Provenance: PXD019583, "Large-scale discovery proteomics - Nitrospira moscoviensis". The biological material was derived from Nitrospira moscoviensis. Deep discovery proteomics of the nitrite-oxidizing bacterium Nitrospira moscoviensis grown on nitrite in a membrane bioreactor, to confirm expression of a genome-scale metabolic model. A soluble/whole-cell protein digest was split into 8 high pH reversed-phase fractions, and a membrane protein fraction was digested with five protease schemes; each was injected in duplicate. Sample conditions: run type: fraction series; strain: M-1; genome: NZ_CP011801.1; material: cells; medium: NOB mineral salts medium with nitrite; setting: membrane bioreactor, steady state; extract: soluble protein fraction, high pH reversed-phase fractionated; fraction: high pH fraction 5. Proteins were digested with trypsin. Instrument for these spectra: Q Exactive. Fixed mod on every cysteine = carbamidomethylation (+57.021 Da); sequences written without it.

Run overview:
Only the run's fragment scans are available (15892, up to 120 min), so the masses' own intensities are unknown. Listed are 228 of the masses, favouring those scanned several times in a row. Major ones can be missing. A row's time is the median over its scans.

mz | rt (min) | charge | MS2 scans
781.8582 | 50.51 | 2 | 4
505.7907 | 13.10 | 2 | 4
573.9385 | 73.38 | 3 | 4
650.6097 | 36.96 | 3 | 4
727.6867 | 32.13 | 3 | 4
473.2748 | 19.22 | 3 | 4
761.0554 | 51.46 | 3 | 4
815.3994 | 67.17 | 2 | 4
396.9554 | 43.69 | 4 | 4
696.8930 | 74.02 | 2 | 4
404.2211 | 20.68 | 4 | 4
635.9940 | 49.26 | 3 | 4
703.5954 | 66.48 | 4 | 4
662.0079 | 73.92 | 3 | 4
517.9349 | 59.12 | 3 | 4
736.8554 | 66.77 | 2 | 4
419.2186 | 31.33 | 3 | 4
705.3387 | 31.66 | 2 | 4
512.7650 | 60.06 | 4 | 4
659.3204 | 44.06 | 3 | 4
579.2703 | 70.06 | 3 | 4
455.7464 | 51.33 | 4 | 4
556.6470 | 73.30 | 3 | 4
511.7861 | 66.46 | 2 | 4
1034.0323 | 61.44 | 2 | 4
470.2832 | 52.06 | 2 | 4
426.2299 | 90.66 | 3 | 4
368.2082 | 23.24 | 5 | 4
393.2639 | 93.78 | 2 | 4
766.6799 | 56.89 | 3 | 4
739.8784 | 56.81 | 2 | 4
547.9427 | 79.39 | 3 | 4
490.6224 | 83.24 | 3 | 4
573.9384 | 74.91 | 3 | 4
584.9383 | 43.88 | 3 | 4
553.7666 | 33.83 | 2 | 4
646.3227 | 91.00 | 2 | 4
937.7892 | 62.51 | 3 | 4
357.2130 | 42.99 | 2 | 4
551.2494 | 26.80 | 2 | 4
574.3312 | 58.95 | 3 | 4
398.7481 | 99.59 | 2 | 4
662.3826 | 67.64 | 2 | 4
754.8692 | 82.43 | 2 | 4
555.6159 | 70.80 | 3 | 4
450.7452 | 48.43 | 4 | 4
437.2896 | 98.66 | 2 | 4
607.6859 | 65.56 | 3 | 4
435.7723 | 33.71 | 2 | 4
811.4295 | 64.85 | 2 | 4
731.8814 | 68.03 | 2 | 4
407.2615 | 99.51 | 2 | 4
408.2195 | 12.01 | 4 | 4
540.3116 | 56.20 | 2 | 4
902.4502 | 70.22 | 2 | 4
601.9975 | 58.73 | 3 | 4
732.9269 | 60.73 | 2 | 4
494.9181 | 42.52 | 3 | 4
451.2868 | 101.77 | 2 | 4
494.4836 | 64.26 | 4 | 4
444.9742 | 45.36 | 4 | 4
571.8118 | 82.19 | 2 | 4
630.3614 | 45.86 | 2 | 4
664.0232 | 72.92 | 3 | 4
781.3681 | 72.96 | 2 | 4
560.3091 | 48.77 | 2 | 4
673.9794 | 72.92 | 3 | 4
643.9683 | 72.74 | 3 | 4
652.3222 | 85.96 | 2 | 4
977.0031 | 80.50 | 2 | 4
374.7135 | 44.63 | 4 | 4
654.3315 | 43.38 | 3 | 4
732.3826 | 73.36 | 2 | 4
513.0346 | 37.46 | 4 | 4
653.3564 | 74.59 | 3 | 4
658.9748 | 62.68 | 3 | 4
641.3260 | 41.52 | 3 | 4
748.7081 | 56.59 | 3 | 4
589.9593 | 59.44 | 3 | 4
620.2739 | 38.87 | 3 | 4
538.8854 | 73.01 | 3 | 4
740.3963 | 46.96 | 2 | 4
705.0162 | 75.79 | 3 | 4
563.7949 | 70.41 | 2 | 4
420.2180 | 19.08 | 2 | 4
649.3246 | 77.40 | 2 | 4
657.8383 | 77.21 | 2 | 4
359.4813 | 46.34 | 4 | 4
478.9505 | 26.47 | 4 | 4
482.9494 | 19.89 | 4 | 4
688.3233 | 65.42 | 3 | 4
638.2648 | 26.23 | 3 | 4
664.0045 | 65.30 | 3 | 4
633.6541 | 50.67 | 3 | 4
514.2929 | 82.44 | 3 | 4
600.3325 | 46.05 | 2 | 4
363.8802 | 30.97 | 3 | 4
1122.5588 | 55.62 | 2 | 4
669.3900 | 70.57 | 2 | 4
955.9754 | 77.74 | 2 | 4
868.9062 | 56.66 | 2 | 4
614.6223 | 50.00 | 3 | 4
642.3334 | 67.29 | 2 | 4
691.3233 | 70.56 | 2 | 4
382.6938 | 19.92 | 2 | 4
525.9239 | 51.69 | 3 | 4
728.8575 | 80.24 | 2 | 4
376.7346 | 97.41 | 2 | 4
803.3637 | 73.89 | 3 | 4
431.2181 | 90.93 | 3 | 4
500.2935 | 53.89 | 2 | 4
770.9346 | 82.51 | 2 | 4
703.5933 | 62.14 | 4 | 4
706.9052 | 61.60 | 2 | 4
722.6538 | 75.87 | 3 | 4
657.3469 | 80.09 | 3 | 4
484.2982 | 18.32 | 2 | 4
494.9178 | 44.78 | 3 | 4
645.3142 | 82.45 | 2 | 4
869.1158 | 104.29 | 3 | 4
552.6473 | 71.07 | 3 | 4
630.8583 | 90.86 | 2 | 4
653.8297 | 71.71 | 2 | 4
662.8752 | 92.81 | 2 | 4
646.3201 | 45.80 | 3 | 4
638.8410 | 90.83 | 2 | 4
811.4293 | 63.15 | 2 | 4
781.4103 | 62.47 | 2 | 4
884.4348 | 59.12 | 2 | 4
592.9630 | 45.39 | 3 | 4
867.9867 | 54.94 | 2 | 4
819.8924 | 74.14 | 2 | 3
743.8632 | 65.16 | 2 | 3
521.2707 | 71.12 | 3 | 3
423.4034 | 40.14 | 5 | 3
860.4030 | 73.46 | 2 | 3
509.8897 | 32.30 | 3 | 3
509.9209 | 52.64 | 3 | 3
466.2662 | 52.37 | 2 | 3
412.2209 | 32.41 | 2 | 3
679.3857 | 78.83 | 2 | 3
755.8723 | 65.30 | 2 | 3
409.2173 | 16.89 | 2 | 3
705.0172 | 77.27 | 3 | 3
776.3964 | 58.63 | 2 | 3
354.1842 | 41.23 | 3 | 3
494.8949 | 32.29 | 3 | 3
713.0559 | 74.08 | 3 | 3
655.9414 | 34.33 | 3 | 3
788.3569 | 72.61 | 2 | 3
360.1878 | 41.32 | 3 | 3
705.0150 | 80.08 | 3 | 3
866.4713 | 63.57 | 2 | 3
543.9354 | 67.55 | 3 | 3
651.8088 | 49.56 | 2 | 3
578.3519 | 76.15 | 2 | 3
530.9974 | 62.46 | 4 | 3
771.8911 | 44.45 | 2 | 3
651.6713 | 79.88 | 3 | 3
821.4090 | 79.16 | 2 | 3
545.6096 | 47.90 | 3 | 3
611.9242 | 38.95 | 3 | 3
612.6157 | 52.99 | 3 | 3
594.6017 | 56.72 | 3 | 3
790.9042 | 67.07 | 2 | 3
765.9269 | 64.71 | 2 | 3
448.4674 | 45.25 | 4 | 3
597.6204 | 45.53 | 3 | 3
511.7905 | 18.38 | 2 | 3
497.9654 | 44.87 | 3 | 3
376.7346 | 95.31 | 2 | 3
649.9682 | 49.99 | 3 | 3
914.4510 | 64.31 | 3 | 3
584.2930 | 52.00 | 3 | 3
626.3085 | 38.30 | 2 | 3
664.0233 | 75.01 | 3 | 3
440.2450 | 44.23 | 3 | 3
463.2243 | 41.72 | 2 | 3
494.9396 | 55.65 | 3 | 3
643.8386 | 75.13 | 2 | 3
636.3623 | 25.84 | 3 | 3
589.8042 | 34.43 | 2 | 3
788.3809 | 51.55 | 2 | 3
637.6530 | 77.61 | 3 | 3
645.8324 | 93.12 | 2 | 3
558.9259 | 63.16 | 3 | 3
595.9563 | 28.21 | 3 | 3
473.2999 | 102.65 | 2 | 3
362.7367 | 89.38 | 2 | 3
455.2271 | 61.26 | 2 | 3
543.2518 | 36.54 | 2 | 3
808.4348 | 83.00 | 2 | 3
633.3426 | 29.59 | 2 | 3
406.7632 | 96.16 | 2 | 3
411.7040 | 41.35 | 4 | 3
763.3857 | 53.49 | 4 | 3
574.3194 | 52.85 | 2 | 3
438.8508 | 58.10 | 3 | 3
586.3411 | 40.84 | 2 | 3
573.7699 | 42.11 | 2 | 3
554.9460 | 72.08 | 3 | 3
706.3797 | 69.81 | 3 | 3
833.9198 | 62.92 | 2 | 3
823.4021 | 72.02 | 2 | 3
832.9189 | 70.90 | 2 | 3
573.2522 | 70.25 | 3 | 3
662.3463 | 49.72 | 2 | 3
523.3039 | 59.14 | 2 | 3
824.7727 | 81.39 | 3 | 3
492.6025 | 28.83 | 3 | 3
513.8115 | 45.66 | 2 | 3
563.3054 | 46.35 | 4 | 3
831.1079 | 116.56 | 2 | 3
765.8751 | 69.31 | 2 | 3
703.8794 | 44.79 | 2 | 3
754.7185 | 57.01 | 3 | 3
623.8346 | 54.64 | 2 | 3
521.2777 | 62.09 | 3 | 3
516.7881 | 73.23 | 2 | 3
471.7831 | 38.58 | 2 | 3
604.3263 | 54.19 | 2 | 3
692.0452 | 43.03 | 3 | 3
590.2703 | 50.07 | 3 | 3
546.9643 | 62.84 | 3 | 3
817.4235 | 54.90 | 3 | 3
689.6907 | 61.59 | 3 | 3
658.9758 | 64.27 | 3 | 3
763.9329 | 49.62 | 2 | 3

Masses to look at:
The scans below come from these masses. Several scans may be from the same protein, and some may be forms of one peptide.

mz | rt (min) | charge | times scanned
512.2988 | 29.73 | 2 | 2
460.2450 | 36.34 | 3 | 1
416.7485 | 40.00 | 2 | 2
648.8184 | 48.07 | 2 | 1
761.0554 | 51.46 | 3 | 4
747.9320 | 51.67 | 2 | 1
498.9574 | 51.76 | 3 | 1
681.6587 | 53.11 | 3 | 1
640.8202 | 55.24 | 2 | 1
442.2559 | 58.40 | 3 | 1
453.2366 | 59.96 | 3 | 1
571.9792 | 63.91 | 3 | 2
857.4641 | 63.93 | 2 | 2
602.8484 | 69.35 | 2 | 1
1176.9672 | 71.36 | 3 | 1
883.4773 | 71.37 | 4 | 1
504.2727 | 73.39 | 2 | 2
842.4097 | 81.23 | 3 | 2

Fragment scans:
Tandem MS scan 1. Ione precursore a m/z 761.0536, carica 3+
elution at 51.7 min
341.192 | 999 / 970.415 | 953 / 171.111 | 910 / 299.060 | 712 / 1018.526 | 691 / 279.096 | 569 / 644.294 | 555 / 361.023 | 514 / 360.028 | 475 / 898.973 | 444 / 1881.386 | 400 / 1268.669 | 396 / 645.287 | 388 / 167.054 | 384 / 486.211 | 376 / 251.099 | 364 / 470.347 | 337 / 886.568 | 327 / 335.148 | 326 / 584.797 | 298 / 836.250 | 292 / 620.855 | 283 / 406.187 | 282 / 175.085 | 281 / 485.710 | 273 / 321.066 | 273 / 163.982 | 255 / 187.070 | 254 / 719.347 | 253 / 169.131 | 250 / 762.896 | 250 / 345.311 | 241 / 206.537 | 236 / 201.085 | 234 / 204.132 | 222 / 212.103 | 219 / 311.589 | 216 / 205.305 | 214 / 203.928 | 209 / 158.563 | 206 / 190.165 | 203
Interpreted peaks: b2 171.11, y2 204.13, y3 341.19, b5 486.21, y10 1018.53, y12 1268.67
Leading candidate: VAEGEAGGITQHIGAYTVSVHGK
Assignment confidence: good
Protein: Translation initiation factor IF-2 (infB, A0A0K2GJQ7)

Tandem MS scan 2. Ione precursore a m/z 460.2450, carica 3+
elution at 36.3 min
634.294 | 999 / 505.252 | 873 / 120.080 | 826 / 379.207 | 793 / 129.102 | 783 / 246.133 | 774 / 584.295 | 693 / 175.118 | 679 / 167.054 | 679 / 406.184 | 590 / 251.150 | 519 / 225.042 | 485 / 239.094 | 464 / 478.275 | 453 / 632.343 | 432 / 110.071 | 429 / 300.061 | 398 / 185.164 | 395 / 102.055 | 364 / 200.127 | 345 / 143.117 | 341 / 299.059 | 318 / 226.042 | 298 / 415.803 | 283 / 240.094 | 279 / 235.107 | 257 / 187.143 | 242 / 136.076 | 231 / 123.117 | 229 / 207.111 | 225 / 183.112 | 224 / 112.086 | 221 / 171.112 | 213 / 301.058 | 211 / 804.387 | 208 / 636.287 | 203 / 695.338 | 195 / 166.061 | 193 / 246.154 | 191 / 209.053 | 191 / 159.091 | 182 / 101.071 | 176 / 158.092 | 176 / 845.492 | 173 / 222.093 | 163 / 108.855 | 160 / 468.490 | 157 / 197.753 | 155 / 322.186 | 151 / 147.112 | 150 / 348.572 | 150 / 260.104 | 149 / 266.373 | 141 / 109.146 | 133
Interpreted peaks: Q immonium 101.07, E immonium 102.06, H immonium 110.07, R-NH3 immonium 112.09, y1-NH3 158.09, y1 175.12, y2 246.15, b2 251.15, b3 379.21, y3 406.18, b4 478.28, y4 505.25, b6 632.34, y5 634.29
Leading candidate: LHQVPGIEVCAR
Assignment confidence: firm
Protein: Putative Tn7-like transposition protein D (NITMOv2_0116, A0A0K2G6F8)

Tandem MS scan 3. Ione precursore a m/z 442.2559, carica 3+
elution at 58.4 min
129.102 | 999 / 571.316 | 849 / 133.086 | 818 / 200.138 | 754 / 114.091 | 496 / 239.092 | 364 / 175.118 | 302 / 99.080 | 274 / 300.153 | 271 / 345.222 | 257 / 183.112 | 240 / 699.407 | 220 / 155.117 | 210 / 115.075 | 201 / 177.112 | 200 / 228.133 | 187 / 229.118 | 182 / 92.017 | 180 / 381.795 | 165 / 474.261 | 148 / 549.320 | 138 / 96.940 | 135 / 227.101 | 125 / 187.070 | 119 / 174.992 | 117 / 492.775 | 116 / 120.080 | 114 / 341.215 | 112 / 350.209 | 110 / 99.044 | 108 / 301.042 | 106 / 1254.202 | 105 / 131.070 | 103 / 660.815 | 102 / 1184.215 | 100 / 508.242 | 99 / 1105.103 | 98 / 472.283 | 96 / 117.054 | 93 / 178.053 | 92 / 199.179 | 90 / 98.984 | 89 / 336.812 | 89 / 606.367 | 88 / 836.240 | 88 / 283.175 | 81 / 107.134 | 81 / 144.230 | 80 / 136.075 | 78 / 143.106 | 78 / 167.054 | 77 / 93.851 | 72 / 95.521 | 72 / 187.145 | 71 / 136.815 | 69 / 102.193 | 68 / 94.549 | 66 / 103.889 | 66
Interpreted peaks: y1 175.12, a2 200.14, b2 228.13, internal LDA 300.15, b3 341.22, y3 345.22, y6(2+) 350.21, y4 474.26, y9(2+) 492.78, y10(2+) 549.32, y5 571.32, y6 699.41
Leading candidate: NLLDAVKPEIGR
Assignment confidence: firm
Protein: 3-hydroxymethyl-3-methylglutaryl-CoA lyase, cytoplasmic (Hmgcll, A0A0K2G6L9)

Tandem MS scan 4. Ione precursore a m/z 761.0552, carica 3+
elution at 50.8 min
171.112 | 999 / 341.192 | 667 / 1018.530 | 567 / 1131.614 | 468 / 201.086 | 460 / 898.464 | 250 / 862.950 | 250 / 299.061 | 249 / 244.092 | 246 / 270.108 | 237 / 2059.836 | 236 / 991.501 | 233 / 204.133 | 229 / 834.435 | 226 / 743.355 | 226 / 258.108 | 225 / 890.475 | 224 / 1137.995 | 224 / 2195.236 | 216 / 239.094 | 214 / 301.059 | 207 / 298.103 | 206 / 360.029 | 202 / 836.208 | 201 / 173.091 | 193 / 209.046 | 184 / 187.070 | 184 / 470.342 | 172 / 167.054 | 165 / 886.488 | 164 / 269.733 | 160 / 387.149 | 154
The same precursor as scan 1. The peaks in common include that scan's b2, y2, y3 and y10.
Interpreted peaks: b2 171.11, internal AE-CO 173.09, internal EG 187.07, internal AE 201.09, y2 204.13, internal AEG 258.11, y3 341.19, internal AEGE 387.15, y16(2+) 834.44, y17(2+) 862.95, y8 890.48, y18(2+) 898.46, y20(2+) 991.50, y10 1018.53, y11 1131.61
Leading candidate: VAEGEAGGITQHIGAYTVSVHGK
Assignment confidence: good
Protein: Translation initiation factor IF-2 (infB, A0A0K2GJQ7)

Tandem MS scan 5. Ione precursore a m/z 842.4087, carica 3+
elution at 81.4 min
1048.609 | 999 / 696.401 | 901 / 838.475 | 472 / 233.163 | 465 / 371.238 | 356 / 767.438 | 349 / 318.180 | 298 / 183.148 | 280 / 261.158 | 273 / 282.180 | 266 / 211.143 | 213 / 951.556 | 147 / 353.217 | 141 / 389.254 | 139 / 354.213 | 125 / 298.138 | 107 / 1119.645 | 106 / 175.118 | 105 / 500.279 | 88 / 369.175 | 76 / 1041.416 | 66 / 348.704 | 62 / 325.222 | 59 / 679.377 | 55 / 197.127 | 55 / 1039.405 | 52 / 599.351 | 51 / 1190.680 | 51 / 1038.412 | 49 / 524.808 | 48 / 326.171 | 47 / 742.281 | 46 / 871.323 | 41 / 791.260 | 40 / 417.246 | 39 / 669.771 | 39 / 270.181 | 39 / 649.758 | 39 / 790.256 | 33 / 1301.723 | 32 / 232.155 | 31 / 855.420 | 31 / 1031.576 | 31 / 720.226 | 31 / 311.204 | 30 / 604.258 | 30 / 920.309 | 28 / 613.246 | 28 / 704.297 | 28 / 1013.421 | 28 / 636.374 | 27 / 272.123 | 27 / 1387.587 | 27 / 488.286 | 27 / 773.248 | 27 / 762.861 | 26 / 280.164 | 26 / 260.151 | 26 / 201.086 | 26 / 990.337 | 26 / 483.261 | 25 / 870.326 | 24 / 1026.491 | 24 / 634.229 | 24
Interpreted peaks: y1 175.12, internal PL-CO 183.15, internal PV 197.13, internal AE 201.09, internal PL 211.14, a2 233.16, b2 261.16, internal LGV 270.18, internal AEA 272.12, internal APL 282.18, internal EPA 298.14, b3 318.18, internal PVE 326.17, y6(2+) 348.70, internal AAPL 353.22, y3-NH3 354.21, internal APAE 369.18, y3 371.24, a4 389.25, b4 417.25, b5 488.29, y4 500.28, y10(2+) 524.81, y5 599.35, y6-NH3 679.38, y6 696.40, y7 767.44, y8 838.48, y9 951.56, y10-NH3 1031.58, b10 1038.41, y10 1048.61, y11 1119.65, y12 1190.68, y13-H2O 1301.72
Leading candidate: FLGVAAEEPAPAEAAPLAAPVEPVR with an iron(III) ion in place of three protons (+52.911 Da) (unlocalised)
Assignment confidence: good
Protein: Uncharacterized protein (NITMOv2_0186, A0A0K2G6M7)

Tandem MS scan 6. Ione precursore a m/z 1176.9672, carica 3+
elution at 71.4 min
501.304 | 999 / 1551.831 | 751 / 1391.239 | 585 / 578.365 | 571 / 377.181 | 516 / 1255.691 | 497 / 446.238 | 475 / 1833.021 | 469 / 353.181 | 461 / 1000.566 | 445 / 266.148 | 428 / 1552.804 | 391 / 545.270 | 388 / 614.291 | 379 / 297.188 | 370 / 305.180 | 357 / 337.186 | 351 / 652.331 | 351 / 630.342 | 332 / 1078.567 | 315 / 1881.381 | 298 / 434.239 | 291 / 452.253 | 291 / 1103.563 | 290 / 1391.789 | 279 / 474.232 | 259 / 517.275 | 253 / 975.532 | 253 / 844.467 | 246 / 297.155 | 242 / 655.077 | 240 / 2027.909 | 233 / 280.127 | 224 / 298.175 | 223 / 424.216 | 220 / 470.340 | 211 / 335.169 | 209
Interpreted peaks: internal PAP 266.15, b3-H2O 280.13, internal PAQ 297.16, internal PVT 298.18, y3 305.18, internal APPA 337.19, internal PPAS 353.18, b4-H2O 377.18, internal PSAPA 424.22, internal PAPPA 434.24, b5-H2O 474.23, y5 501.30, b6-H2O 545.27, internal PAKPLA 578.37, y6 630.34, y8 844.47, y10 1000.57, y13 1255.69, y16 1551.83, y19 1833.02
Leading candidate: EPAPPASVPSAPAVEPAKPLAPAQPSAGVTLEPVTGK
Assignment confidence: tentative
Protein: Translation initiation factor IF-2 (infB, A0A0K2GJQ7), if the peptide is right

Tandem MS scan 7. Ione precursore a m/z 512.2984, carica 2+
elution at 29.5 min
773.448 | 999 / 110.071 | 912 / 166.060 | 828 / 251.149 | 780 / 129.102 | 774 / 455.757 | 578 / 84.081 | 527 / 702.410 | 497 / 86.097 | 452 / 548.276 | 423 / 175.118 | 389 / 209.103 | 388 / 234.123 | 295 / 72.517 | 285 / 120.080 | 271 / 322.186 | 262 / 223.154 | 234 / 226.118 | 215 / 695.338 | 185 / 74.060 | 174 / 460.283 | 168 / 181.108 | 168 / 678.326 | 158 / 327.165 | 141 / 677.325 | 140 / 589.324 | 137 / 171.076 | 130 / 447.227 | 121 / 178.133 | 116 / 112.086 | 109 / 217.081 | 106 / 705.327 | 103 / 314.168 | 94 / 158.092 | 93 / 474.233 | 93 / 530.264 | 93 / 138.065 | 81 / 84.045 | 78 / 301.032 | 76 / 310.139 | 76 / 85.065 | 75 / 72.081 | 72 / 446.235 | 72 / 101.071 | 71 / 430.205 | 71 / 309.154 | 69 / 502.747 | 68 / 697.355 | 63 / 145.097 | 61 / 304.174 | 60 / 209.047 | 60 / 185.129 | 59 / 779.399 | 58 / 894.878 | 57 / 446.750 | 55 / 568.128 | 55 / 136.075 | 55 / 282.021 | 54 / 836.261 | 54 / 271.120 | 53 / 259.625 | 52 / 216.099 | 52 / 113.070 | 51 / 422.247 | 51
Interpreted peaks: T immonium 74.06, E-H2O immonium 84.05, L/I immonium 86.10, H immonium 110.07, R-NH3 immonium 112.09, y1-NH3 158.09, y1 175.12, internal HA-CO 181.11, internal AL 185.13, internal HA 209.10, a2 223.15, b2 251.15, b3-H2O 304.17, internal ALE 314.17, b3 322.19, y8-H2O(2+) 446.75, y8(2+) 455.76, y4 460.28, y5 589.32, y6 702.41, y7 773.45
Leading candidate: IHALELTAR
Assignment confidence: firm
Protein: BolA-like protein (NITMOv2_4089, A0A0K2GHR8)

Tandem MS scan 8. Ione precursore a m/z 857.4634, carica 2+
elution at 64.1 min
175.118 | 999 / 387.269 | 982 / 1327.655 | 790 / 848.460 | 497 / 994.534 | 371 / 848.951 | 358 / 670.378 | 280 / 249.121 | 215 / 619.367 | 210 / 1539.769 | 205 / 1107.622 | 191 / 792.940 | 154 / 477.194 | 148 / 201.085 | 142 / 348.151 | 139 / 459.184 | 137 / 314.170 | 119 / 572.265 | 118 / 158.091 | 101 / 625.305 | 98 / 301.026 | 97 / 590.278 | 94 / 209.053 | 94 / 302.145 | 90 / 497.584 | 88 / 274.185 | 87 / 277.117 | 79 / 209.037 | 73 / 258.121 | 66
Interpreted peaks: y1-NH3 158.09, y1 175.12, internal AE 201.09, a2 249.12, y2 274.19, b2 277.12, internal AEL 314.17, b3 348.15, y3 387.27, b4-H2O 459.18, b4 477.19, b5-H2O 572.27, b5 590.28, y11(2+) 619.37, y6 670.38, y14(2+) 792.94, parent-H2O(2+) 848.46, parent-NH3(2+) 848.95, y9-NH3 994.53, y10-NH3 1107.62, b12 1327.66
Leading candidate: EFAELIGQRPADIVR
Assignment confidence: firm
Protein: Translation initiation factor IF-2 (infB, A0A0K2GJQ7)

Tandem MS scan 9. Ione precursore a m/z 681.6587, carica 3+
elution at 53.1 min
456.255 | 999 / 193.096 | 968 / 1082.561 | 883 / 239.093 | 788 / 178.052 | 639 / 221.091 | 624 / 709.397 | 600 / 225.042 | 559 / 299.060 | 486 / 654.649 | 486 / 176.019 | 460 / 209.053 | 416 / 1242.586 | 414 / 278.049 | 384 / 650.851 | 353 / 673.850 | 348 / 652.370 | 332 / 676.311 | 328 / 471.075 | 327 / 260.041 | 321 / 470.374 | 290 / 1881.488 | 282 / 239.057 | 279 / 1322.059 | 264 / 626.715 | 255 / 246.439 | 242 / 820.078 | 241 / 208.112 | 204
Interpreted peaks: a2 193.10, b2 221.09, y4 456.26, y6 652.37, y7 709.40, y10 1082.56, y11 1242.59
Leading candidate: GYISTAAHCPFEGPVPPSR
Assignment confidence: good
Protein: 3-hydroxymethyl-3-methylglutaryl-CoA lyase, cytoplasmic (Hmgcll, A0A0K2G6L9)

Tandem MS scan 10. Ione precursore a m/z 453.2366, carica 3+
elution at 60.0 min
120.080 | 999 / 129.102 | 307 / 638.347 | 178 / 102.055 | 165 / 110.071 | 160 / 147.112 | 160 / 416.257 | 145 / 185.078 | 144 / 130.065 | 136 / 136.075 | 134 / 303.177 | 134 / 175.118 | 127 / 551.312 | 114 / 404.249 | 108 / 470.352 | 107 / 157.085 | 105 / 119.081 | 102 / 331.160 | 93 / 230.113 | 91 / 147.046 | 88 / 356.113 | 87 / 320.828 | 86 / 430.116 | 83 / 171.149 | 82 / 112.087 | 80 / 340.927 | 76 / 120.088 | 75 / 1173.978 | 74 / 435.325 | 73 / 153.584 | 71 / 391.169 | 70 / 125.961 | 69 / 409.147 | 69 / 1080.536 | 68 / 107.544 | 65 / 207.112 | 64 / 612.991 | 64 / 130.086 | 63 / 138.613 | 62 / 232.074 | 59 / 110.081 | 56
Interpreted peaks: E immonium 102.06, F immonium 120.08, y1-H2O 129.10, y1-NH3 130.09, y1 147.11, b3 331.16, y4 404.25, y5 551.31, y6 638.35
Leading candidate: KSDLEFSFSGLK
Assignment confidence: good
Protein: tRNA N6-adenosine threonylcarbamoyltransferase (gcp, A0A0K2GC22)

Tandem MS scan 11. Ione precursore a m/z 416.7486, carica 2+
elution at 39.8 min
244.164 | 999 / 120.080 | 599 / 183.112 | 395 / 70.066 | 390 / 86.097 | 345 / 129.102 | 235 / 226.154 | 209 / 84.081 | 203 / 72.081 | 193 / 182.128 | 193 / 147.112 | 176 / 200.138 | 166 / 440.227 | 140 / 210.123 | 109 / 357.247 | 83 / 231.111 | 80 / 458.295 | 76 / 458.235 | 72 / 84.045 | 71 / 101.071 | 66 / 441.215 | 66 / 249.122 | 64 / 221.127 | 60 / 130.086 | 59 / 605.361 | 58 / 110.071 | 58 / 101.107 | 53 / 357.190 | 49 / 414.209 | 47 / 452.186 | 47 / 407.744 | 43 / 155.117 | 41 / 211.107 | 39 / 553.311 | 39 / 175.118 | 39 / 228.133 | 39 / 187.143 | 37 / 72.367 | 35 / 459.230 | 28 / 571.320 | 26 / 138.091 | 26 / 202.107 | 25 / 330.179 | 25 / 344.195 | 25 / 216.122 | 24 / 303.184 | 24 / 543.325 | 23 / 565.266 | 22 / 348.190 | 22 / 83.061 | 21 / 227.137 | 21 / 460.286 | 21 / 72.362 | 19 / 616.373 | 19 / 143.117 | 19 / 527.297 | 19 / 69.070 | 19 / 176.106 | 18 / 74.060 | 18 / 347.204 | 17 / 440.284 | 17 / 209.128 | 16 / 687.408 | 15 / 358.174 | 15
Interpreted peaks: P immonium 70.07, V immonium 72.08, T immonium 74.06, Q-NH3 immonium 84.05, K-NH3 immonium 84.08, L/I immonium 86.10, a1 101.07, K immonium 101.11, F immonium 120.08, y1-H2O 129.10, y1-NH3 130.09, y1 147.11, a2 200.14, b2-H2O 210.12, b2-NH3 211.11, internal FT-CO 221.13, y2-H2O 226.15, y2-NH3 227.14, b2 228.13, internal FT-H2O 231.11, y2 244.16, internal FT 249.12, y5(2+) 303.18, internal VFT-H2O 330.18, a3 347.20, internal VFT 348.19, b3-H2O 357.19, y3 357.25, b3-NH3 358.17, parent-H2O(2+) 407.74, y4-H2O 440.28, b4-H2O 458.24, y4 458.30, b5-H2O 571.32, y5 605.36, y6-NH3 687.41
Leading candidate: QVFTIPK
Assignment confidence: firm
Protein: Translation initiation factor IF-2 (infB, A0A0K2GJQ7)

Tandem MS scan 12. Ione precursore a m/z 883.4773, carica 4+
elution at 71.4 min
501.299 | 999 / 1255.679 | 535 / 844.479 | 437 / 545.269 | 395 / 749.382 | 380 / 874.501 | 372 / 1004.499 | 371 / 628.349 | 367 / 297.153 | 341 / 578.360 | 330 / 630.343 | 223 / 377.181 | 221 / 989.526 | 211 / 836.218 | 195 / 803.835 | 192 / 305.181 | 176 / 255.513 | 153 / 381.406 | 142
Interpreted peaks: internal PAQ 297.15, y3 305.18, b4-H2O 377.18, y5 501.30, b6-H2O 545.27, internal PAKPLA 578.36, y13(2+) 628.35, y6 630.34, b8 749.38, y8 844.48, b21(2+) 989.53, b11 1004.50, y13 1255.68
Leading candidate: EPAPPASVPSAPAVEPAKPLAPAQPSAGVTLEPVTGK picked at isotope +2
Assignment confidence: tentative
Protein: Translation initiation factor IF-2 (infB, A0A0K2GJQ7), if the peptide is right

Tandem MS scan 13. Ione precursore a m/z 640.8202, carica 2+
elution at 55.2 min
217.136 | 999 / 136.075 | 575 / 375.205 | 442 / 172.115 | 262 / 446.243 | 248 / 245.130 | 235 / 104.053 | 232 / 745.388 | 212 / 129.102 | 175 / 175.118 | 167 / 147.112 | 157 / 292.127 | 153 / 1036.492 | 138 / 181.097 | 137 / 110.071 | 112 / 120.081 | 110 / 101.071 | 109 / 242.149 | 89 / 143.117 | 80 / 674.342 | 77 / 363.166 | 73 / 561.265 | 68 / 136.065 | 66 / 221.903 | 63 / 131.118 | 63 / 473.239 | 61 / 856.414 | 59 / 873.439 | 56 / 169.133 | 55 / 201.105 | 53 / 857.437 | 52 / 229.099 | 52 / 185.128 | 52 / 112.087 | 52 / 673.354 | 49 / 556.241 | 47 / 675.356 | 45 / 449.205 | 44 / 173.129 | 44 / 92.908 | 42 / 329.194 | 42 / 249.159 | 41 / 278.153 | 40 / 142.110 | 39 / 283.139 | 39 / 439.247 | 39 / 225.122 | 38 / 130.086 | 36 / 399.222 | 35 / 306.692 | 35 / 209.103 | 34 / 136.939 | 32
Interpreted peaks: Q immonium 101.07, M immonium 104.05, y1-H2O 129.10, y1-NH3 130.09, Y immonium 136.08, y1 147.11, internal AL 185.13, internal PM-CO 201.11, a2 217.14, internal PM 229.10, b2 245.13, y2 278.15, internal YQ 292.13, internal YQA 363.17, y3 375.21, y4 446.24, y5 561.27, y6 674.34, y7 745.39, y8-NH3 856.41, y8 873.44
Leading candidate: MIYQALDAPMK
Assignment confidence: firm
Protein: BolA-like protein (NITMOv2_4089, A0A0K2GHR8)

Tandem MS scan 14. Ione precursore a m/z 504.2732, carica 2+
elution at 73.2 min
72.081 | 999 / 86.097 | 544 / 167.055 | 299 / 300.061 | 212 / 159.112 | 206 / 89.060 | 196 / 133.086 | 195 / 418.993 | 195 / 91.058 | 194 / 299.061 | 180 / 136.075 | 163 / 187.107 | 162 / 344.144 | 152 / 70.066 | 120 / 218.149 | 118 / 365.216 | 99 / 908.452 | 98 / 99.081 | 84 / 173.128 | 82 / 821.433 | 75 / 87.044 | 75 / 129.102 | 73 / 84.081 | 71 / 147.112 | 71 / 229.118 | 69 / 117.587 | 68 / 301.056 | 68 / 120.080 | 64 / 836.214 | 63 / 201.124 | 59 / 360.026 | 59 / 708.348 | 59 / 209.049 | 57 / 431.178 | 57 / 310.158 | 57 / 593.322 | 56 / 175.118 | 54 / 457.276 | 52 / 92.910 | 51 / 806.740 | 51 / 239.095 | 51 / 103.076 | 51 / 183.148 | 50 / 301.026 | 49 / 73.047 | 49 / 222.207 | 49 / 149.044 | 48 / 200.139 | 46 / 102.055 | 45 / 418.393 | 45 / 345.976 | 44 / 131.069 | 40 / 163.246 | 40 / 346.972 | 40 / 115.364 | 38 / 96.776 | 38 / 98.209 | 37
Interpreted peaks: V immonium 72.08, K-NH3 immonium 84.08, L/I immonium 86.10, F immonium 120.08, y1-H2O 129.10, y1 147.11, a2 159.11, b2 187.11, y2-H2O 200.14, y2-NH3 201.12, y2 218.15, internal LDD 344.14, y3 365.22, y5 593.32, y6 708.35, y7 821.43
Leading candidate: VSLDDLFAK
Assignment confidence: firm
Protein: Translation initiation factor IF-2 (infB, A0A0K2GJQ7)

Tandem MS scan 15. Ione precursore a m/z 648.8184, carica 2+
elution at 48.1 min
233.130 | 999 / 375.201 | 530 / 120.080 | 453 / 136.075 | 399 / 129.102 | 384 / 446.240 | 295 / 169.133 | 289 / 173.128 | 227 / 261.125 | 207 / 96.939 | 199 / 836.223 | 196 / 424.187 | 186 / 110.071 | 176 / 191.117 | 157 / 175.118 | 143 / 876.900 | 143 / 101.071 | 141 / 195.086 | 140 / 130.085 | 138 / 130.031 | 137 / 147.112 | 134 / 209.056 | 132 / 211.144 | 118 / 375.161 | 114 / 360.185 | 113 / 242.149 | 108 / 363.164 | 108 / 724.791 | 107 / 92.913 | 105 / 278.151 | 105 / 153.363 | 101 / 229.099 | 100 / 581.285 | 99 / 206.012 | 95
Compared with scan 13, the neutral mass is about 16.00 Da heavier. Shared peaks include that scan's y1, y2, y3 and y4. Shifted by that mass: scan 13's b2 to 261.13.
Interpreted peaks: Q immonium 101.07, y1-H2O 129.10, y1-NH3 130.09, Y immonium 136.08, y1 147.11, internal PM 229.10, a2 233.13, b2 261.13, y2 278.15, internal YQA 363.16, y3 375.20, b3 424.19, y4 446.24
Leading candidate: M(ox)IYQALDAPMK
Assignment confidence: firm
Protein: BolA-like protein (NITMOv2_4089, A0A0K2GHR8)

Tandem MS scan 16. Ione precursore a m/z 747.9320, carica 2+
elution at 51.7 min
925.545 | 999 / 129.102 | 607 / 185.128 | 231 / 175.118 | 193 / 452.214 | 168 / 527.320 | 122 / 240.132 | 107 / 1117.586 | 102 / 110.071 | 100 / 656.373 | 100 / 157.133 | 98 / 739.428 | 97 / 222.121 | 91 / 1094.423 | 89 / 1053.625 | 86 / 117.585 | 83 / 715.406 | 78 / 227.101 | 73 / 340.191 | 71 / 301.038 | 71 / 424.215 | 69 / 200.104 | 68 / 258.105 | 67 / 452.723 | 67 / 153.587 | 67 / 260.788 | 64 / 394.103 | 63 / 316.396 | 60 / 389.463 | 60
Interpreted peaks: a2 157.13, y1 175.12, b2 185.13, internal AGE 258.11, b5-H2O 424.22, y9(2+) 527.32, y6 715.41, parent-NH3(2+) 739.43, y8 925.55, y9 1053.63
Leading candidate: LAAGEKPLLQALDR
Assignment confidence: good
Protein: ATP phosphoribosyltransferase regulatory subunit (hisZ, A0A0K2GGU9)

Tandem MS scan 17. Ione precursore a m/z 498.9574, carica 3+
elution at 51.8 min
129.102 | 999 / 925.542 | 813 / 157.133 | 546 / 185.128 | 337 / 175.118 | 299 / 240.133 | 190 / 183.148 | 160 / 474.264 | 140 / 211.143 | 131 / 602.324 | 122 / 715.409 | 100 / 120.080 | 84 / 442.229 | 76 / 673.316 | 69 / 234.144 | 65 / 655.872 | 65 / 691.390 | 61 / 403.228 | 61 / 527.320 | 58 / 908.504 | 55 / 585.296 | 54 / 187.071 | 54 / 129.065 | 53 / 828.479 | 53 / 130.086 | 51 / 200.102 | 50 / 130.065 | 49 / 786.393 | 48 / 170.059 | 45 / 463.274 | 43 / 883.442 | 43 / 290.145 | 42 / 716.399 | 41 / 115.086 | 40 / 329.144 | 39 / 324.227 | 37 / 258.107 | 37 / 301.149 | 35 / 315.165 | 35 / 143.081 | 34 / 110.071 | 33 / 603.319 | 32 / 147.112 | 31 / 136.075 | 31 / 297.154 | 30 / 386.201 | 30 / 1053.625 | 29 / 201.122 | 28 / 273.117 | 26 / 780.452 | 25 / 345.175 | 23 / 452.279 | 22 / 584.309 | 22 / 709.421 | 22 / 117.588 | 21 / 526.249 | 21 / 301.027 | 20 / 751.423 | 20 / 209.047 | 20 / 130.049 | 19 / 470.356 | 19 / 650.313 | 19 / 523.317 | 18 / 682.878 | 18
Same neutral mass as scan 16, in a different charge state and at about the same time. Recurring here: scan 16's b2, y1, y6, y8, y9 and y9(2+).
Interpreted peaks: internal AA-CO 115.09, internal AG 129.07, internal AA 143.08, a2 157.13, y1 175.12, internal PL-CO 183.15, b2 185.13, internal GE 187.07, internal QA 200.10, internal PL 211.14, internal AGE 258.11, y2-NH3 273.12, y2 290.15, internal GEK-H2O 297.15, internal GEK 315.17, internal PLL 324.23, internal AAGE 329.14, y3-NH3 386.20, y3 403.23, b5 442.23, y8(2+) 463.27, y4 474.26, y9(2+) 527.32, y5-H2O 584.31, y5-NH3 585.30, y5 602.32, y12(2+) 655.87, y13-NH3(2+) 682.88, y13(2+) 691.39, y6 715.41, b8 780.45, y8 925.54, y9 1053.63
Leading candidate: LAAGEKPLLQALDR
Assignment confidence: firm
Protein: ATP phosphoribosyltransferase regulatory subunit (hisZ, A0A0K2GGU9)

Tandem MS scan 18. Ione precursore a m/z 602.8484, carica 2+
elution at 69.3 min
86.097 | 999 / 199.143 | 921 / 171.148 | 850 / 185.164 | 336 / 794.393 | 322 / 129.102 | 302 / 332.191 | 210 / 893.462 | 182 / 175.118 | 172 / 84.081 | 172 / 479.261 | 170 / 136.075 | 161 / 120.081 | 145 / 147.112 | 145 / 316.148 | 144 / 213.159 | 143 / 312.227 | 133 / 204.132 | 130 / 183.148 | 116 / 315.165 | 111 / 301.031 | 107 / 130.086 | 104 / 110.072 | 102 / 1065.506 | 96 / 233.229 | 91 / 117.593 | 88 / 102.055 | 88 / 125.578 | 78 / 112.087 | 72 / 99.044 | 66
Interpreted peaks: K-NH3 immonium 84.08, L/I immonium 86.10, F immonium 120.08, y1-H2O 129.10, y1-NH3 130.09, y1 147.11, a2 171.15, internal VI-CO 185.16, b2 199.14, y2 204.13, internal VI 213.16, b3 312.23, y3-NH3 315.17, internal SDL 316.15, y3 332.19, y4 479.26, y7 794.39, y8 893.46
Leading candidate: VVIVSDLFQGK
Assignment confidence: firm
Protein: BolA-like protein (NITMOv2_4089, A0A0K2GHR8)

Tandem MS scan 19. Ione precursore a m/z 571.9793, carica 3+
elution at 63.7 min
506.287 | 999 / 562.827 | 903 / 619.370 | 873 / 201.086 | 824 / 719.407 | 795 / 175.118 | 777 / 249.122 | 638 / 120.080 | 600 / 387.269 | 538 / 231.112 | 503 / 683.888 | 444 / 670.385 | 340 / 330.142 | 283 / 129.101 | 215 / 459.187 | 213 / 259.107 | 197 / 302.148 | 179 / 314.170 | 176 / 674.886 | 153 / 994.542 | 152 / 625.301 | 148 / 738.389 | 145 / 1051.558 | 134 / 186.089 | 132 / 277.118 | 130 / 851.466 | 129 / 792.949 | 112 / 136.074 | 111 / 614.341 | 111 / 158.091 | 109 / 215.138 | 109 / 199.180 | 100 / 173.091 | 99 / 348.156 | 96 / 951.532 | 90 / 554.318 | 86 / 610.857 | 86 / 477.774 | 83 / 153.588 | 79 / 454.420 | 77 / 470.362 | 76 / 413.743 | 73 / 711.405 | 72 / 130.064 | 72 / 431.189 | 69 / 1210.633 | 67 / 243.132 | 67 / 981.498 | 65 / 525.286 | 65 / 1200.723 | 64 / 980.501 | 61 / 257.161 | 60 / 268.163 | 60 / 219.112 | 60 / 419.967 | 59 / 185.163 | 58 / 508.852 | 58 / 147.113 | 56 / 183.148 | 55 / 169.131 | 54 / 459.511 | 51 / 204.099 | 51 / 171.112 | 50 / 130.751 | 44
The same neutral mass as scan 8, in a different charge state and at about the same time. Recurring here: scan 8's b2, b3, y1, y3, y6, y11(2+) and y14(2+).
Interpreted peaks: F immonium 120.08, y1-NH3 158.09, internal IG 171.11, internal AE-CO 173.09, y1 175.12, internal AE 201.09, internal EL-CO 215.14, internal FA 219.11, internal EL 243.13, a2 249.12, y2-NH3 257.16, b2-H2O 259.11, b2 277.12, internal AEL 314.17, b3-H2O 330.14, b3 348.16, y3 387.27, y7(2+) 413.74, b4-H2O 459.19, y8(2+) 477.77, y9(2+) 506.29, y10-NH3(2+) 554.32, y10(2+) 562.83, y11-NH3(2+) 610.86, y11(2+) 619.37, y6 670.39, y12-H2O(2+) 674.89, y12(2+) 683.89, y13(2+) 719.41, y14(2+) 792.95, y9-NH3 994.54
Leading candidate: EFAELIGQRPADIVR
Assignment confidence: firm
Protein: Translation initiation factor IF-2 (infB, A0A0K2GJQ7)

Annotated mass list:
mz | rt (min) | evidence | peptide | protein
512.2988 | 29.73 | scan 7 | IHALELTAR | BolA-like protein (A0A0K2GHR8)
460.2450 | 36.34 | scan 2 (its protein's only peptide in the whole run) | LHQVPGIEVCAR | Putative Tn7-like transposition protein D (A0A0K2G6F8) (rests on one peptide)
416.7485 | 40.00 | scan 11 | QVFTIPK | infB
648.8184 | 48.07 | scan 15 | M(ox)IYQALDAPMK | BolA-like protein (A0A0K2GHR8)
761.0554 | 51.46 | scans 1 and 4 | VAEGEAGGITQHIGAYTVSVHGK | infB
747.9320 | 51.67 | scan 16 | LAAGEKPLLQALDR | hisZ
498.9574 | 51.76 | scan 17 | LAAGEKPLLQALDR | hisZ
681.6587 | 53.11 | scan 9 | GYISTAAHCPFEGPVPPSR | Hmgcll
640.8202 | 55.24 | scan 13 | MIYQALDAPMK | BolA-like protein (A0A0K2GHR8)
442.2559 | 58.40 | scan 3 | NLLDAVKPEIGR | Hmgcll
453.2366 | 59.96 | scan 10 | KSDLEFSFSGLK | gcp
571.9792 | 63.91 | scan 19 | EFAELIGQRPADIVR | infB
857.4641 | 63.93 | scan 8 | EFAELIGQRPADIVR | infB
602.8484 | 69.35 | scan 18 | VVIVSDLFQGK | BolA-like protein (A0A0K2GHR8)
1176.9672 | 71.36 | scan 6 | EPAPPASVPSAPAVEPAKPLAPAQPSAGVTLEPVTGK (uncertain) | infB, if the peptide is right
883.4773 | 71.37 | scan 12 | EPAPPASVPSAPAVEPAKPLAPAQPSAGVTLEPVTGK picked at isotope +2 (uncertain) | infB, if the peptide is right
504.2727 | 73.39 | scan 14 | VSLDDLFAK | infB
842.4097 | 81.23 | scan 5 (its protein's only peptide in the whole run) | FLGVAAEEPAPAEAAPLAAPVEPVR with an iron(III) ion in place of three protons (+52.911 Da); the site is not settled | Uncharacterized protein (A0A0K2G6M7) (rests on one peptide)

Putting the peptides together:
- Scans 1, 4, 8, 11, 14 and 19: 4 peptides of Translation initiation factor IF-2 (infB, A0A0K2GJQ7). These scans cover residues 266-280, 364-386, 620-628 and 750-756 of its 838 residues. Scans 6 and 12 may belong here too.
- Scans 3 and 9: 2 peptides of 3-hydroxymethyl-3-methylglutaryl-CoA lyase, cytoplasmic (Hmgcll, A0A0K2G6L9). These scans cover residues 172-190 and 222-233 of its 339 residues.
- Scans 7, 13, 15 and 18: 3 peptides of BolA-like protein (NITMOv2_4089, A0A0K2GHR8). These scans cover residues 34-44, 52-62 and 66-74 of its 79 residues.